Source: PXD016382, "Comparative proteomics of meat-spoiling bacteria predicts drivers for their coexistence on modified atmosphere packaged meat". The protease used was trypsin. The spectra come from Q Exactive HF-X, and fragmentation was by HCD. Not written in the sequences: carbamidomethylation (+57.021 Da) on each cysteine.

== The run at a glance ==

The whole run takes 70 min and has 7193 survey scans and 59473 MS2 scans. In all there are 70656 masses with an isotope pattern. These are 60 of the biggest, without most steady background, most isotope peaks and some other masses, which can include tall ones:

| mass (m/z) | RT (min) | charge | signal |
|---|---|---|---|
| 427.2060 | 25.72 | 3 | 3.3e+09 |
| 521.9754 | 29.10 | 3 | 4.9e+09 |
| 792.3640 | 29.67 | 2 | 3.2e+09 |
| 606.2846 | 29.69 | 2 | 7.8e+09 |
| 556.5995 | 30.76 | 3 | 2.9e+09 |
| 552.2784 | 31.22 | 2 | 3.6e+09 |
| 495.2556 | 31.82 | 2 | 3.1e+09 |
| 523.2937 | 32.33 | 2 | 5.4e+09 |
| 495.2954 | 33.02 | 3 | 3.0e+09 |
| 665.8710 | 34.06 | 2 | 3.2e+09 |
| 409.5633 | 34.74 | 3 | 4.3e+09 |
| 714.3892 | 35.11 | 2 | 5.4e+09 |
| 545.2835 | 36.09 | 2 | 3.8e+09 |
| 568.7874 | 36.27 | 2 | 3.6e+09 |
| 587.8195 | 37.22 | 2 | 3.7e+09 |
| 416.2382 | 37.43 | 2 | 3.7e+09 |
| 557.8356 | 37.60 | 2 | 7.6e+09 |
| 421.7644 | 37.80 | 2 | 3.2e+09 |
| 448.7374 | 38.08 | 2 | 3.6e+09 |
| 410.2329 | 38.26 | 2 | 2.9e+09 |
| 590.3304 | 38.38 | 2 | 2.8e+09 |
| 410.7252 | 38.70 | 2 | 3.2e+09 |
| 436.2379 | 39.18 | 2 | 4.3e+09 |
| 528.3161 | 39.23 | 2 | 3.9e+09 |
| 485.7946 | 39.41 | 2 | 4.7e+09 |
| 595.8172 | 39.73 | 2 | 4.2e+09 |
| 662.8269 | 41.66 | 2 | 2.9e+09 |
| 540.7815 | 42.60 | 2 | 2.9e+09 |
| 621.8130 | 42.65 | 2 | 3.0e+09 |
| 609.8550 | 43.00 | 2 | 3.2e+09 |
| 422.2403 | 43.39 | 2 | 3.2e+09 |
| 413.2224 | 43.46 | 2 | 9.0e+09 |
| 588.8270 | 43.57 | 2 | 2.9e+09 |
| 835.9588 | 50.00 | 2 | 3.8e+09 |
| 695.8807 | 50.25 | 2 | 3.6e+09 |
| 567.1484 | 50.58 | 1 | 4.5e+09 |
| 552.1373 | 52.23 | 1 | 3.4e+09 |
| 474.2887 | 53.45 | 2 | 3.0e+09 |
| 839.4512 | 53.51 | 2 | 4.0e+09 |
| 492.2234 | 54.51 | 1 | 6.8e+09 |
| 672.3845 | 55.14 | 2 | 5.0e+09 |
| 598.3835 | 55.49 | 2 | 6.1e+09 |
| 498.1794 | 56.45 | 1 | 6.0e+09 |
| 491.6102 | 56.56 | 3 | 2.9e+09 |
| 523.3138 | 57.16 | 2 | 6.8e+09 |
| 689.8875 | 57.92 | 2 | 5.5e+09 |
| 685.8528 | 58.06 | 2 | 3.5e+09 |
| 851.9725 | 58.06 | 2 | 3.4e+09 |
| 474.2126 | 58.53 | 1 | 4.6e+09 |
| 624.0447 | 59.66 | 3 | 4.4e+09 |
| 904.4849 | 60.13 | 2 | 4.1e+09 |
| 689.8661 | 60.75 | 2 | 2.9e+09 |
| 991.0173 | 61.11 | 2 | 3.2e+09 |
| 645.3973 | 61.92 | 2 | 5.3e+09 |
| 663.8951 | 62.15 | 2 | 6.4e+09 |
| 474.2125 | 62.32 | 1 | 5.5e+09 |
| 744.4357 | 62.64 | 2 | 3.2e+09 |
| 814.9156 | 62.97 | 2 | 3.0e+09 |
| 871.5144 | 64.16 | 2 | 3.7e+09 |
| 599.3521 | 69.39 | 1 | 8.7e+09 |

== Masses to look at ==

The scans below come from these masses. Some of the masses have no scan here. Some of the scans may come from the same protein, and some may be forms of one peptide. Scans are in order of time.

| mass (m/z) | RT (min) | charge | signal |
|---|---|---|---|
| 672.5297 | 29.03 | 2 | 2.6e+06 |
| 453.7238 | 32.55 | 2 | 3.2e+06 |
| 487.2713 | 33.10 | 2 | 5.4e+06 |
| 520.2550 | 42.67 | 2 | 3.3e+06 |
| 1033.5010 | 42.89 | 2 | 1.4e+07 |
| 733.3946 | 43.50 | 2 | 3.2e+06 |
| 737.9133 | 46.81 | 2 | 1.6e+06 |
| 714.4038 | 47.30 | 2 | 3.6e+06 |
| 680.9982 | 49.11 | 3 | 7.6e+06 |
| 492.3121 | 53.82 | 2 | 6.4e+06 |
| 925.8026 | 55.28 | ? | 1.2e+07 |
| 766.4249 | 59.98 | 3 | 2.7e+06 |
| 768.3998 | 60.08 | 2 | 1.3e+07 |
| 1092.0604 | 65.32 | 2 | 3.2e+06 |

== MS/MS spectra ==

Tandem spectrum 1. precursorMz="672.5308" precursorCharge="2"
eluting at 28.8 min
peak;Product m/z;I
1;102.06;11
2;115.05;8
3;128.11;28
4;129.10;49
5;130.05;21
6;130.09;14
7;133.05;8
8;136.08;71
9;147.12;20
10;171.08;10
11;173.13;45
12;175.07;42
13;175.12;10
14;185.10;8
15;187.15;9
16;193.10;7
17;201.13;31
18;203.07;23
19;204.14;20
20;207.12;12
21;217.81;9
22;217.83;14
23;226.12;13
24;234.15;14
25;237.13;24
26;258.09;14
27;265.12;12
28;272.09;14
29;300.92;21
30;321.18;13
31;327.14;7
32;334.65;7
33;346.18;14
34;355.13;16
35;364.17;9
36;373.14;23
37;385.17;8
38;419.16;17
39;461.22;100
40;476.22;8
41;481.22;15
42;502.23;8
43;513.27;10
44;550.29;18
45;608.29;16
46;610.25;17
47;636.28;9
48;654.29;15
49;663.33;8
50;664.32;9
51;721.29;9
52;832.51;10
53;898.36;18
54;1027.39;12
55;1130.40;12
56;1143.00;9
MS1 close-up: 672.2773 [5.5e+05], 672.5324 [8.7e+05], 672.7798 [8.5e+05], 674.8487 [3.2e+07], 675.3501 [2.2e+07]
Peptide candidates: no confident match

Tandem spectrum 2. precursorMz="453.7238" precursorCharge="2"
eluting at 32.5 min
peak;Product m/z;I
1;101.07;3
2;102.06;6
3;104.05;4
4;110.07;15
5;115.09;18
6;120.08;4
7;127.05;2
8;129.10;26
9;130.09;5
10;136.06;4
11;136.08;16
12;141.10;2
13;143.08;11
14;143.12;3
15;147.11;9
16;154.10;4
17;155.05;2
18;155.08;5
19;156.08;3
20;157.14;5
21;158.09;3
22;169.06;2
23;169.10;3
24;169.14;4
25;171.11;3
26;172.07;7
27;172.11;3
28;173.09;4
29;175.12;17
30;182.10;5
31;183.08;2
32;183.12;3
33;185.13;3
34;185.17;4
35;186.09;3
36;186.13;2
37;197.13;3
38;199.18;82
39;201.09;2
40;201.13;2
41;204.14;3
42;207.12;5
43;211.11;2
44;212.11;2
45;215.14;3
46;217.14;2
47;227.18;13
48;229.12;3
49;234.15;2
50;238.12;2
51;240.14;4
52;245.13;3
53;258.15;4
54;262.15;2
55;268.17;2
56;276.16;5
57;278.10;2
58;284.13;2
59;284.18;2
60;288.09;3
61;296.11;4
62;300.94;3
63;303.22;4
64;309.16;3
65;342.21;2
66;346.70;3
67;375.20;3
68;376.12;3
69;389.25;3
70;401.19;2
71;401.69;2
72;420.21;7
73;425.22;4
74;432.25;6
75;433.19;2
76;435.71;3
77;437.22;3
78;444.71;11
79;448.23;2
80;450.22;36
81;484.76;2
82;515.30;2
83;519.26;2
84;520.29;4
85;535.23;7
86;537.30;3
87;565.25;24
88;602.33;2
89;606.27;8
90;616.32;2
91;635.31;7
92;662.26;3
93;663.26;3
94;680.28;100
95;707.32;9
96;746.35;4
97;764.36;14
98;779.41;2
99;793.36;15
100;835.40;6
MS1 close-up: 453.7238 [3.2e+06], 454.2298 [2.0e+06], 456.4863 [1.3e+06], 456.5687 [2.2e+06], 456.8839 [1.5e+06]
Peptide candidates:
1. AAEDMLEK (99%)
Source protein: Cobalt ABC transporter ATP-binding protein (CKN69_09160, A0A7Z8G503)
Identified fragments: imm E at 102.06; imm M at 104.05; a2 at 115.09; y1-H2O at 129.10; y1-NH3 at 130.09; b2 at 143.08; y1 at 147.11; y2-H2O at 258.15; y2 at 276.16; y5-H2O^2+ at 309.16; y3 at 389.25; y4 at 520.29; y5 at 635.31; y6-H2O at 746.35; y6 at 764.36; y7 at 835.40

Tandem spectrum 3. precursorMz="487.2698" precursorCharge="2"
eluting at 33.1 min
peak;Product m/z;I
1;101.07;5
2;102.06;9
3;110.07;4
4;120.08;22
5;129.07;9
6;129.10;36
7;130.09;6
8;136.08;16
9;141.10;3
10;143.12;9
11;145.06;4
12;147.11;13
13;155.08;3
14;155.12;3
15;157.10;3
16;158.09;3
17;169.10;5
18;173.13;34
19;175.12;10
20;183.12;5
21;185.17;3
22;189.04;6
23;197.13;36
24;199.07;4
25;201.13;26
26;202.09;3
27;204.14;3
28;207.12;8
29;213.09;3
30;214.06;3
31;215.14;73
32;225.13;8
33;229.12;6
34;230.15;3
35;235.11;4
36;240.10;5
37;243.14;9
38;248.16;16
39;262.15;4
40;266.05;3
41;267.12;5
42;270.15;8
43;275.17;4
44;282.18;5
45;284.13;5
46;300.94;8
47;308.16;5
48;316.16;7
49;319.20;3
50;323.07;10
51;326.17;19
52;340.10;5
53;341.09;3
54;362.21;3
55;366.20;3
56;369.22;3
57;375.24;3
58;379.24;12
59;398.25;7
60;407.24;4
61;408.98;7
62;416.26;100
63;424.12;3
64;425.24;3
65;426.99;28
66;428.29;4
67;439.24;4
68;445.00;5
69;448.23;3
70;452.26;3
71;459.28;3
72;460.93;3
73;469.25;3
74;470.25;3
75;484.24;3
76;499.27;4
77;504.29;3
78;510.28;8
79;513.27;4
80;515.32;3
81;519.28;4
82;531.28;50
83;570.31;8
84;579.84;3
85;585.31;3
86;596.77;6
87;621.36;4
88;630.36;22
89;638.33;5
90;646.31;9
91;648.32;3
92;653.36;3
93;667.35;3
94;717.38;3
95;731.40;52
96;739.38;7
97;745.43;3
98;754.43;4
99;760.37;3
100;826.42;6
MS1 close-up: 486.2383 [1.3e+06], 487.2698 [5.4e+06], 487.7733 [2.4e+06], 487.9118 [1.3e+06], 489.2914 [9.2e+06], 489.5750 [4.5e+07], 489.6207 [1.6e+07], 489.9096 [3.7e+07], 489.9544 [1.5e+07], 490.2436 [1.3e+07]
Peptide candidates:
1. EITVDPATK (99%)
Source protein: Trehalose operon repressor (treR, A0A4R9CMS8)
Identified fragments: a1 at 102.06; y1-H2O at 129.10; y1-NH3 at 130.09; int PA-CO at 141.10; y1 at 147.11; int PA at 169.10; int TV-CO at 173.13; int TV-H2O at 183.12; int TV at 201.13; int DP at 213.09; a2 at 215.14; b2-H2O at 225.13; y2-H2O at 230.15; b2 at 243.14; y2 at 248.16; int PAT at 270.15; int DPA at 284.13; int TVD at 316.16; y3 at 319.20; b3-H2O at 326.17; y7^2+ at 366.20; y4-H2O at 398.25; y4 at 416.26; b4-H2O at 425.24; y5-H2O at 513.27; y5 at 531.28; y6 at 630.36; y7 at 731.40

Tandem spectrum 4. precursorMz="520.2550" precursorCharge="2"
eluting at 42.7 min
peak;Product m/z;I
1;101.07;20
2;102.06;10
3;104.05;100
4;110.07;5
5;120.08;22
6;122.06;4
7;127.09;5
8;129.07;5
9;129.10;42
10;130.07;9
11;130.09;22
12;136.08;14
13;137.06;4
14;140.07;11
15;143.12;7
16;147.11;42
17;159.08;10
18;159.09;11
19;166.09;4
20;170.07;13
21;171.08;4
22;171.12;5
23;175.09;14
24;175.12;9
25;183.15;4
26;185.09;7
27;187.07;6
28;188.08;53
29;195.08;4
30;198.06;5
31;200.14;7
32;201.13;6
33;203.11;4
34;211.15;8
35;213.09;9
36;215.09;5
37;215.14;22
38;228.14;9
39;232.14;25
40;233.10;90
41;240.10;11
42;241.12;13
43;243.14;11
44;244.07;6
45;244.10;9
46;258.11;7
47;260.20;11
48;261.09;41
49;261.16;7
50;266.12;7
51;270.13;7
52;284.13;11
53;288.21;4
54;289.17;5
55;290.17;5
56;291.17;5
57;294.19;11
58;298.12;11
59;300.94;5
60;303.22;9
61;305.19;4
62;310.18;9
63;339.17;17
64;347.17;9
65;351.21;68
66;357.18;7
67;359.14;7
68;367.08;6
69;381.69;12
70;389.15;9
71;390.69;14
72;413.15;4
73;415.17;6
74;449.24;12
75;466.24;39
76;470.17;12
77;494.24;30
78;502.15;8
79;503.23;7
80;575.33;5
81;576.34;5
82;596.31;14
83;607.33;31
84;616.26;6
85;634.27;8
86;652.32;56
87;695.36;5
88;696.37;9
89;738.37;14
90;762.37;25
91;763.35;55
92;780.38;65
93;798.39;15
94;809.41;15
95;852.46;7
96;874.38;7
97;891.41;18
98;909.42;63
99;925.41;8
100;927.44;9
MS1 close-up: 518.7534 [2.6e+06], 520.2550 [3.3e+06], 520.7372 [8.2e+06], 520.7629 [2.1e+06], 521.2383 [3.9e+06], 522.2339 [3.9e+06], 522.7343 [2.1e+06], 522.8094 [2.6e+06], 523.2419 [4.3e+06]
Peptide candidates:
1. ETAMLFDGR (99%)
Source protein: Cobalt ABC transporter ATP-binding protein (CKN69_09160, A0A7Z8G503)
Identified fragments: a1 at 102.06; imm M at 104.05; imm F at 120.08; y1 at 175.12; a2 at 203.11; b2-H2O at 213.09; y2 at 232.14; b3-H2O at 284.13; y3 at 347.17; b4-H2O at 415.17; y4 at 494.24; y5 at 607.33; y6 at 738.37; y7 at 809.41

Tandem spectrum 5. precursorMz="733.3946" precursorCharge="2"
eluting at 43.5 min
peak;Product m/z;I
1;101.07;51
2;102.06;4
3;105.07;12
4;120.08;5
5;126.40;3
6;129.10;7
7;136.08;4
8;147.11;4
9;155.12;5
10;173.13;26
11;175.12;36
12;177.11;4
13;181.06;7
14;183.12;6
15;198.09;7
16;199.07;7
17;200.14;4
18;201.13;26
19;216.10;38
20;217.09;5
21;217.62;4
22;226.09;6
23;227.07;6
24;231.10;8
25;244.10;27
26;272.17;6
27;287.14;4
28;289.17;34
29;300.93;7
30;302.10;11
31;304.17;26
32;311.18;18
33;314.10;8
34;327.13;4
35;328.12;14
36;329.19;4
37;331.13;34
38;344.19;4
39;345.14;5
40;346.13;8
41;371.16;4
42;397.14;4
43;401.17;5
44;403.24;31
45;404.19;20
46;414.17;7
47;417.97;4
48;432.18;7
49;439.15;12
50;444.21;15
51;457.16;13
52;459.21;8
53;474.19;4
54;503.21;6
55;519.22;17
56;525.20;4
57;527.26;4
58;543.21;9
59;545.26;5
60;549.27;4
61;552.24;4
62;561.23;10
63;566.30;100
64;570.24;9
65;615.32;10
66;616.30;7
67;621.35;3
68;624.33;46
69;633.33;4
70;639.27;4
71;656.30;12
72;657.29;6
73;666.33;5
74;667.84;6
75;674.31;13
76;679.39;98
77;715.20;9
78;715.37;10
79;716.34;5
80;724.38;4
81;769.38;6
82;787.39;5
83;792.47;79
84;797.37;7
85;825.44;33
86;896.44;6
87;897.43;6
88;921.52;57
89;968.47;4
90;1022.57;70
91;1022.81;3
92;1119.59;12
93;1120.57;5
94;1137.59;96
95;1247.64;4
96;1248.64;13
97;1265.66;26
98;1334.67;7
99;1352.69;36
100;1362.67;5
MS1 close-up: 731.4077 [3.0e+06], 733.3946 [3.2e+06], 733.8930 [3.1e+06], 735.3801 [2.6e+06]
Peptide candidates:
1. ISQDTEIIYVER (90%)
Source protein: Trehalose operon repressor (treR, A0A4R9CMS8)
Identified fragments: imm Q at 101.07; imm E at 102.06; imm Y at 136.08; a2 at 173.13; y1 at 175.12; b2-H2O at 183.12; int SQ-H2O at 198.09; int DT-H2O at 199.07; b2 at 201.13; int SQ at 216.10; int DT at 217.09; int TE at 231.10; int QD at 244.10; y2-NH3 at 287.14; y2 at 304.17; b3-H2O at 311.18; int QDT-H2O at 327.13; int DTE-H2O at 328.12; b3 at 329.19; int SQD at 331.13; int TEI at 344.19; int QDT at 345.14; int DTE at 346.13; y3 at 403.24; int SQDT at 432.18; b4 at 444.21; int DTEI at 459.21; int QDTE at 474.19; b5-H2O at 527.26; b5 at 545.26; y4-NH3 at 549.27; y4 at 566.30; y10-H2O^2+ at 624.33; y10^2+ at 633.33; b6-H2O at 656.30; b6-NH3 at 657.29; y11-H2O^2+ at 667.84; b6 at 674.31; y5 at 679.39; b7-H2O at 769.38; b7 at 787.39; y6 at 792.47; y7 at 921.52; y8 at 1022.57; y9-H2O at 1119.59; y9-NH3 at 1120.57; y9 at 1137.59; y10-H2O at 1247.64; y10-NH3 at 1248.64; y10 at 1265.66; y11-H2O at 1334.67; y11 at 1352.69

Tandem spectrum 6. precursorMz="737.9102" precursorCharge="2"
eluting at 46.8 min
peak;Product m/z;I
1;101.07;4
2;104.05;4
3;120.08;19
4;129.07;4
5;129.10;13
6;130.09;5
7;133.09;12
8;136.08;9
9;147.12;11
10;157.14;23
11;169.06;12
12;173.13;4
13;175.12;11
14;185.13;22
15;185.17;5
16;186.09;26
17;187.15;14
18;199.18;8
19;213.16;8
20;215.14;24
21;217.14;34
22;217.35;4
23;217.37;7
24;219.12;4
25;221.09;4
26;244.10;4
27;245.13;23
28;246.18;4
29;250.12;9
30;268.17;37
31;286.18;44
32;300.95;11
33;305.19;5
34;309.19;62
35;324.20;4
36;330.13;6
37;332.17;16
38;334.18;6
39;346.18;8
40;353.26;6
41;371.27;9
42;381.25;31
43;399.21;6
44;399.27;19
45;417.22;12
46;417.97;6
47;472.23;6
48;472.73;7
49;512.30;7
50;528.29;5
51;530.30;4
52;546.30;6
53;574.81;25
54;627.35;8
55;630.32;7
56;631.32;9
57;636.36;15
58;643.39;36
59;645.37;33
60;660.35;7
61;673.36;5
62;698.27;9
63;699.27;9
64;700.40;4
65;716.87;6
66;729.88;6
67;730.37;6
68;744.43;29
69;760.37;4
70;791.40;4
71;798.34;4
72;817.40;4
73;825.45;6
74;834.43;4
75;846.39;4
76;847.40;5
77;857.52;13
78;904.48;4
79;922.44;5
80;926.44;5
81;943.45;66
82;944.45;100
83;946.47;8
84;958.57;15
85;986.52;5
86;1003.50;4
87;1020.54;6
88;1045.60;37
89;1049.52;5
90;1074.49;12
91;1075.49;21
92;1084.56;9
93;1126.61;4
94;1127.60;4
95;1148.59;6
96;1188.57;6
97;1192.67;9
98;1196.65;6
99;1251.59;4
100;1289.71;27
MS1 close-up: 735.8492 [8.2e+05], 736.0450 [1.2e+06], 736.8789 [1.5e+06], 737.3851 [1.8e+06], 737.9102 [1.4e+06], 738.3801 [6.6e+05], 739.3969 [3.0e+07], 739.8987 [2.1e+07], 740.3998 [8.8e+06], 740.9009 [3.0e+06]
Peptide candidates:
1. GQPFSTLTPIQSAK (99%)
Source protein: Cobalt ABC transporter ATP-binding protein (CKN69_09160, A0A7Z8G503)
Identified fragments: imm Q at 101.07; imm F at 120.08; y1-H2O at 129.10; y1-NH3 at 130.09; y1 at 147.12; b2-NH3 at 169.06; b2 at 186.09; y3 at 305.19; int PFS at 332.17; int PFSTL at 546.30; y12-H2O^2+ at 636.36; y6 at 643.39; y12^2+ at 645.37; y13-H2O^2+ at 700.40; y7 at 744.43; y8 at 857.52; y9 at 958.57; y10 at 1045.60; y11 at 1192.67; y12 at 1289.71
Probable co-eluting peptide: AITLMPSEGPDDVK, charge 2, m/z 736.88; its peaks: b2 at 185.13; y2 at 246.18; b3 at 286.18; b4 at 399.27; y6 at 630.32; y8 at 846.39; y9 at 943.45; y10 at 1074.49

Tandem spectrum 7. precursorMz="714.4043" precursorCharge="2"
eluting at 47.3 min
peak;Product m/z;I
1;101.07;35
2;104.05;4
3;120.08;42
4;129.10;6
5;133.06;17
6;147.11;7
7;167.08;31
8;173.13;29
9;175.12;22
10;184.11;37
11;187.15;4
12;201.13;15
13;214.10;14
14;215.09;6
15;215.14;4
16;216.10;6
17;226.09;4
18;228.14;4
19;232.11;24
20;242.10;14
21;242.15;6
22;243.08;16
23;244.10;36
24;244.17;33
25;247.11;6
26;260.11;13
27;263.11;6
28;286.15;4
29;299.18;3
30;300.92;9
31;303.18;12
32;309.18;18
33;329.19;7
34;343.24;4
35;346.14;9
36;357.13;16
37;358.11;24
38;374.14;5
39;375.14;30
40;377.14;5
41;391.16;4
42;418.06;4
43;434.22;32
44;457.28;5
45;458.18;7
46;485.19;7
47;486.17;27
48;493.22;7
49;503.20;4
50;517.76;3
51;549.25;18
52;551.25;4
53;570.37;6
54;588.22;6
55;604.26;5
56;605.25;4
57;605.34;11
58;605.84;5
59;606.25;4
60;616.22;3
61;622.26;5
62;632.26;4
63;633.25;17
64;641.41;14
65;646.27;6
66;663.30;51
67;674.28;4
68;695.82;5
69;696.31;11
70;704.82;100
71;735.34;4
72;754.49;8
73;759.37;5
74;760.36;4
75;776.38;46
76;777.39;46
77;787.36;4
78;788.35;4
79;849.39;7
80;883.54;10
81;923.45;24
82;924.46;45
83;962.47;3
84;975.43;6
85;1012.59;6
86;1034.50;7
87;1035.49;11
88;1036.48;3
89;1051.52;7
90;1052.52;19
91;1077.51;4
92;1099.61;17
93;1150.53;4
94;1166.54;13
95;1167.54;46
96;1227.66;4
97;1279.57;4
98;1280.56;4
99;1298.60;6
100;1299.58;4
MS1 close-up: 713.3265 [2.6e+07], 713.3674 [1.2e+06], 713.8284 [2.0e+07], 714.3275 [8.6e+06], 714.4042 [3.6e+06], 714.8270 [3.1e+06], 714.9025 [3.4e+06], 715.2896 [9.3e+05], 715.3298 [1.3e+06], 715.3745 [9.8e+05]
Peptide candidates:
1. SLQSEEIALNVPK (90%)
Source protein: Cobalt ABC transporter ATP-binding protein (CKN69_09160, A0A7Z8G503)
Identified fragments: imm Q at 101.07; y1-H2O at 129.10; y1 at 147.11; a2 at 173.13; b2 at 201.13; y2 at 244.17; b3 at 329.19; y3 at 343.24; y4 at 457.28; y5 at 570.37; y6 at 641.41; y7 at 754.49; y8 at 883.54; y9 at 1012.59; y10 at 1099.61
Probable co-eluting peptide: QMDQFLNDMQR, charge 2, m/z 713.33; its peaks: y1 at 175.12; b2 at 260.11; y2 at 303.18; b3 at 375.14; y3 at 434.22; b4 at 503.20; y4 at 549.25; y5 at 663.30; y6 at 776.38; y7 at 923.45; y8 at 1051.52; y9 at 1166.54

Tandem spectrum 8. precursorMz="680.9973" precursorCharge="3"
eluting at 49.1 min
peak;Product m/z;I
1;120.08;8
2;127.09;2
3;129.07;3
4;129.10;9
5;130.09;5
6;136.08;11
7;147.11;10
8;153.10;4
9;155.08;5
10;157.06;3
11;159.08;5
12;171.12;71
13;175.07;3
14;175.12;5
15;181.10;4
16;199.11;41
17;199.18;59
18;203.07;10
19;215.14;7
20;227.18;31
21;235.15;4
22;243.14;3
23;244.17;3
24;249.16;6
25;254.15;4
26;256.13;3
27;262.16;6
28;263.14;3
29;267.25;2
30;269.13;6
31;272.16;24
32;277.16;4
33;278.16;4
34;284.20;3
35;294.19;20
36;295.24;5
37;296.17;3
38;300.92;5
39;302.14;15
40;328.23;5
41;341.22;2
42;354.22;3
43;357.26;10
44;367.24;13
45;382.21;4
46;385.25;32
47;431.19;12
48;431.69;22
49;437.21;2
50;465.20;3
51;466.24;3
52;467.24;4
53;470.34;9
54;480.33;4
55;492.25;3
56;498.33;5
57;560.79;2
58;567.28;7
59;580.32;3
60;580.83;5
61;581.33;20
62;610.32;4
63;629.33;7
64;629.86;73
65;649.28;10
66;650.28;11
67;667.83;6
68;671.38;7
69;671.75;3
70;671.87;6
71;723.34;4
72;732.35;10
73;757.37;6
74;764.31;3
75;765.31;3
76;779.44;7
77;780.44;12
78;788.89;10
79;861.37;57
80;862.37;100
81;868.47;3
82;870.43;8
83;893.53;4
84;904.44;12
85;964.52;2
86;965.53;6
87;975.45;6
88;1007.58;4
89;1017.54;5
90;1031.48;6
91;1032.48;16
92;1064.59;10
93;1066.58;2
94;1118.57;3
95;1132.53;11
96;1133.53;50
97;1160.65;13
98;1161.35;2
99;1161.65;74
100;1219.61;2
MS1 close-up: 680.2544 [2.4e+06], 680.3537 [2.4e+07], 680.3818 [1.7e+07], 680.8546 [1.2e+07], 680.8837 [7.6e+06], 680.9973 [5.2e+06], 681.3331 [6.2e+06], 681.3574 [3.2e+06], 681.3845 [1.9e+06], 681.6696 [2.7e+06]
Peptide candidates:
1. SDVYLEDTTLFQHTESR (90%)
Source protein: Trehalose operon repressor (treR, A0A4R9CMS8)
Identified fragments: imm F at 120.08; imm Y at 136.08; a2 at 175.07; y1 at 175.12; b2 at 203.07; y2 at 262.16; b3 at 302.14; a4 at 437.21; b4 at 465.20; y4 at 492.25; y10^2+ at 610.32; y11^2+ at 667.83; y12-H2O^2+ at 723.34; y12^2+ at 732.35; y6 at 757.37; y13^2+ at 788.89; y14^2+ at 870.43; y7 at 904.44; y9 at 1118.57; y10 at 1219.61
Probable co-eluting peptide: TPPGNIVLTGDFK, charge 2, m/z 679.88; its peaks: y1 at 147.11; b2 at 199.11; y2 at 294.19; b3 at 296.17; y4 at 466.24; y5 at 567.28; b6 at 580.32; y7 at 779.44; y11 at 1160.65

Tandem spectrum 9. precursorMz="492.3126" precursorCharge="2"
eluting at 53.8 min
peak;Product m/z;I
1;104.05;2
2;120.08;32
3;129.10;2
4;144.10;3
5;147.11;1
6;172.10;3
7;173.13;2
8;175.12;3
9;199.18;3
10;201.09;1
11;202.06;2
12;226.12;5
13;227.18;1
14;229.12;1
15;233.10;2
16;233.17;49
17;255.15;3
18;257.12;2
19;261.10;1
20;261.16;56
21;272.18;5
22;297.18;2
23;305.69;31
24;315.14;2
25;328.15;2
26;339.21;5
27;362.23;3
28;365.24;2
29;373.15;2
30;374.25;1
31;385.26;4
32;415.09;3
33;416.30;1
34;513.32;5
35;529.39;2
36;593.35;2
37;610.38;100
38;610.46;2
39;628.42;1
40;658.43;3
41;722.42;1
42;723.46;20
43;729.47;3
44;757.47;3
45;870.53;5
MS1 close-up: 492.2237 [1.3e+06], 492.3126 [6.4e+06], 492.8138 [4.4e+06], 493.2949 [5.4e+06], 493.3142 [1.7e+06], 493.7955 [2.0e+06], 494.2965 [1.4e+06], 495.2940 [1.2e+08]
Peptide candidates:
1. LFIPQIPR (99%)
Source protein: Cobalt ABC transporter ATP-binding protein (CKN69_09160, A0A7Z8G503)
Identified fragments: imm F at 120.08; y1 at 175.12; int PQ at 226.12; a2 at 233.17; y2-NH3 at 255.15; b2 at 261.16; y2 at 272.18; y5-NH3^2+ at 297.18; y5^2+ at 305.69; int IPQ at 339.21; y6^2+ at 362.23; b3 at 374.25; y3 at 385.26; y4 at 513.32; y5-NH3 at 593.35; y5 at 610.38; y6 at 723.46; y7 at 870.53

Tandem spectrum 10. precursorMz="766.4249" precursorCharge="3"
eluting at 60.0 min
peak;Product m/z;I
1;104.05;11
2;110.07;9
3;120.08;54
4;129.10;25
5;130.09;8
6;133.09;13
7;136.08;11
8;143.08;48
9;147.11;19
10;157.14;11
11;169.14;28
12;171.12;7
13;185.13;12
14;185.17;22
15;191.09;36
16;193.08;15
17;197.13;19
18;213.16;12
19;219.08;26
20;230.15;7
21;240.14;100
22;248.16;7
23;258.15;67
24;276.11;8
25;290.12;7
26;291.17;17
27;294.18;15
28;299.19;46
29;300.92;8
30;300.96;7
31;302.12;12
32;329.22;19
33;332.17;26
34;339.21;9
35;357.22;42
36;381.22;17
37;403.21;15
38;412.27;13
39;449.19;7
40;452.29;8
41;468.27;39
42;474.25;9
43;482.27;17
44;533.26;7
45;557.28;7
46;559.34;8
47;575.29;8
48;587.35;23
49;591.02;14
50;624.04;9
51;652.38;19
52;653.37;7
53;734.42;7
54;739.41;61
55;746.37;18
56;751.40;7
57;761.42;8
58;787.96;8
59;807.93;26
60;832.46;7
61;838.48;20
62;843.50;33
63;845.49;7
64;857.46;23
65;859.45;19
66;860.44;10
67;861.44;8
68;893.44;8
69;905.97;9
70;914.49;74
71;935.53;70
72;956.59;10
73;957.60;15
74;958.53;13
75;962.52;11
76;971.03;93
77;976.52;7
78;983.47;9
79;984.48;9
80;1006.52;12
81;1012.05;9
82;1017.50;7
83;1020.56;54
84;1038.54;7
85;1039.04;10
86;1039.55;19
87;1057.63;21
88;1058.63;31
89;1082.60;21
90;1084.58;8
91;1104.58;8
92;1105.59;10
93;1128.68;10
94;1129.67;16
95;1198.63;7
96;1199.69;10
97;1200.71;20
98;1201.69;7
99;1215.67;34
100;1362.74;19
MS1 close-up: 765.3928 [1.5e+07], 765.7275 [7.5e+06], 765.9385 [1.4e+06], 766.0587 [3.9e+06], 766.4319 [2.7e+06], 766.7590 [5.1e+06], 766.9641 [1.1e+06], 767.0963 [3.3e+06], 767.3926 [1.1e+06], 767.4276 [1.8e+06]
Peptide candidates:
1. GSIVLNVNRFDFPVSGLTSFK (99%)
Source protein: Trehalose operon repressor (treR, A0A4R9CMS8)
Identified fragments: imm F at 120.08; y1-H2O at 129.10; y1-NH3 at 130.09; y1 at 147.11; int PV-CO at 169.14; int GL at 171.12; int IV-CO at 185.17; int PV at 197.13; int IV at 213.16; a3 at 230.15; b3-H2O at 240.14; b3 at 258.15; y2 at 294.18; a4 at 329.22; b4-H2O at 339.21; b4 at 357.22; y3 at 381.22; b5-H2O at 452.29; y9^2+ at 468.27; y4 at 482.27; int NRFD at 533.26; y6 at 652.38; y7 at 739.41; y14^2+ at 807.93; y8 at 838.48; y15^2+ at 857.46; y16-NH3^2+ at 905.97; y16^2+ at 914.49; y9 at 935.53; y17-NH3^2+ at 962.52; y17^2+ at 971.03; y18-NH3^2+ at 1012.05; y18^2+ at 1020.56; y10 at 1082.60; b11-NH3 at 1198.63; b11 at 1215.67; b12 at 1362.74

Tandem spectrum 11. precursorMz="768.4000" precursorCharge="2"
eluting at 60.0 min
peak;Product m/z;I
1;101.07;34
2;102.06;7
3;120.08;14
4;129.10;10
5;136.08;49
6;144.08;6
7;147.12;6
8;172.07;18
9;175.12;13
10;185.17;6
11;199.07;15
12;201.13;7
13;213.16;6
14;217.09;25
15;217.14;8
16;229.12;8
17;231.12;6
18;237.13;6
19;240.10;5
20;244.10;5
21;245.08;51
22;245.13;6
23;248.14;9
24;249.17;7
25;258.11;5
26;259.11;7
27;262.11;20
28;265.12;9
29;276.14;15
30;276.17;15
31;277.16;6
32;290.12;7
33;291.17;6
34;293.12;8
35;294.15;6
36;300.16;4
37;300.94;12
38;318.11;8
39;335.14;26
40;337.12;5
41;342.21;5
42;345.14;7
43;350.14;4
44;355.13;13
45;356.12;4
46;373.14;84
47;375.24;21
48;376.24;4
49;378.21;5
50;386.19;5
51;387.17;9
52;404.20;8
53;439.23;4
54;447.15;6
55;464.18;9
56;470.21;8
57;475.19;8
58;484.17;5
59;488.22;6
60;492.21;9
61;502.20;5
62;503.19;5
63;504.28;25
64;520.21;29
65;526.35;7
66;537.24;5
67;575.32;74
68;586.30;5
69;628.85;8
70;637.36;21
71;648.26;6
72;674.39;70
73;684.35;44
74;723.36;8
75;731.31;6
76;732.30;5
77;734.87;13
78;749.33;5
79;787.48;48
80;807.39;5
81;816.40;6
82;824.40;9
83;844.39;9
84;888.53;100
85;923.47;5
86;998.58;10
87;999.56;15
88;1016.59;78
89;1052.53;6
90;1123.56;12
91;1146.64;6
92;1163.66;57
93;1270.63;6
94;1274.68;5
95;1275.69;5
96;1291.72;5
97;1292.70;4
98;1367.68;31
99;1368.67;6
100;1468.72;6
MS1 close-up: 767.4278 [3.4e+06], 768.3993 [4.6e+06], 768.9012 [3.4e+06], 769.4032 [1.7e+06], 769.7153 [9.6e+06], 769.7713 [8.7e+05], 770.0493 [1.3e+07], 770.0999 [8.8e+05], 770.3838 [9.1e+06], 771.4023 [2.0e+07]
Peptide candidates: not identified

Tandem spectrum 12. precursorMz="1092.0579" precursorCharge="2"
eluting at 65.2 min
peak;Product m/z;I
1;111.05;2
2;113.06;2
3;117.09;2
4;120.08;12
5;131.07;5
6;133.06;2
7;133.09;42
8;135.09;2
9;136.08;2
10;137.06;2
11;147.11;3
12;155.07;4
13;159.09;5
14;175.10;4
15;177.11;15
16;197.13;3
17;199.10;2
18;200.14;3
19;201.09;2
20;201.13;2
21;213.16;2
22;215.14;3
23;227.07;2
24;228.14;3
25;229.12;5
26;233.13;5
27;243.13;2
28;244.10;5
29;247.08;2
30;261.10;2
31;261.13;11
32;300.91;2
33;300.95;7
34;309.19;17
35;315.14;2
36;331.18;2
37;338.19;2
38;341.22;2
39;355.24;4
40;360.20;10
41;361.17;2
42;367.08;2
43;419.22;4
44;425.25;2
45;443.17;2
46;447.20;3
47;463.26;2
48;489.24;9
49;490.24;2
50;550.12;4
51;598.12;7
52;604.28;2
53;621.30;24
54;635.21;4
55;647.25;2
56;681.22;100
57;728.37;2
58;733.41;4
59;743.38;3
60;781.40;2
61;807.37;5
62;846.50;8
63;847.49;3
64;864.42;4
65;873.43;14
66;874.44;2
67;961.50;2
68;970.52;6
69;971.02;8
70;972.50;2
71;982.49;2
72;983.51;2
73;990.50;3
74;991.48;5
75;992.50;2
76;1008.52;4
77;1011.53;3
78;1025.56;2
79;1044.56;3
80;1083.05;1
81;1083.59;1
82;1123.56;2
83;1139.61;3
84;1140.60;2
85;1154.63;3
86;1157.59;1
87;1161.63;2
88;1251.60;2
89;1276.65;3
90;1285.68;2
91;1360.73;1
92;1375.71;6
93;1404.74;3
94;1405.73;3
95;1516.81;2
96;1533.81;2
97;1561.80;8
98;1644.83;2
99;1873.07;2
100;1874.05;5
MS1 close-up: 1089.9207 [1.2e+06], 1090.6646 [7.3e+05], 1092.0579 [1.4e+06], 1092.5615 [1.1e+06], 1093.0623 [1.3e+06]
Peptide candidates:
1. HSLPNALIWEDVWPYVEN picked at isotope +1 (99%)
Source protein: Cobalt ABC transporter ATP-binding protein (CKN69_09160, A0A7Z8G503)
Identified fragments: y1 at 133.06; imm Y at 136.08; imm W at 159.09; y2-H2O at 244.10; b3 at 338.19; y3 at 361.17; y5-NH3 at 604.28; y5 at 621.30; b7 at 733.41; b13^2+ at 781.40; y6 at 807.37; b8 at 846.50; p-NH3^2+ at 1083.05; b10 at 1161.63; b11 at 1276.65; b12 at 1375.71; a13 at 1533.81; b13 at 1561.80

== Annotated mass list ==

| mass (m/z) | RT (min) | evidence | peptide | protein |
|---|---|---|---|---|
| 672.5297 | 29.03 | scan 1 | unknown | - |
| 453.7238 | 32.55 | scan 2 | AAEDMLEK | Cobalt ABC transporter ATP-binding protein (A0A7Z8G503) |
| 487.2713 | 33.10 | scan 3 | EITVDPATK | treR |
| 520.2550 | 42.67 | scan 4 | ETAMLFDGR | Cobalt ABC transporter ATP-binding protein (A0A7Z8G503) |
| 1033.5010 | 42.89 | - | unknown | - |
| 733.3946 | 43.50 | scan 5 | ISQDTEIIYVER | treR |
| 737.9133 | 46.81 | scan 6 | GQPFSTLTPIQSAK | Cobalt ABC transporter ATP-binding protein (A0A7Z8G503) |
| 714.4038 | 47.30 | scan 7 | SLQSEEIALNVPK | Cobalt ABC transporter ATP-binding protein (A0A7Z8G503) |
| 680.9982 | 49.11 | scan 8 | SDVYLEDTTLFQHTESR | treR |
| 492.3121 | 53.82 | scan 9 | LFIPQIPR | Cobalt ABC transporter ATP-binding protein (A0A7Z8G503) |
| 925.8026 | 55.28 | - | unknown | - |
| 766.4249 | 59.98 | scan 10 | GSIVLNVNRFDFPVSGLTSFK | treR |
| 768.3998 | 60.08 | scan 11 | unknown | - |
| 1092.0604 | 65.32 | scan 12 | HSLPNALIWEDVWPYVEN picked at isotope +1 | Cobalt ABC transporter ATP-binding protein (A0A7Z8G503) |

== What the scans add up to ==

- Scans 2, 4, 6, 7, 9 and 12: 6 peptides of Cobalt ABC transporter ATP-binding protein (CKN69_09160, A0A7Z8G503). These scans cover residues 70-83, 242-249, 275-287, 405-412, 494-502 and 529-546 of its 546 residues.
- Scans 3, 5, 8 and 10: 4 peptides of Trehalose operon repressor (treR, A0A4R9CMS8). These scans cover residues 63-83, 115-126, 177-185 and 204-220 of its 238 residues.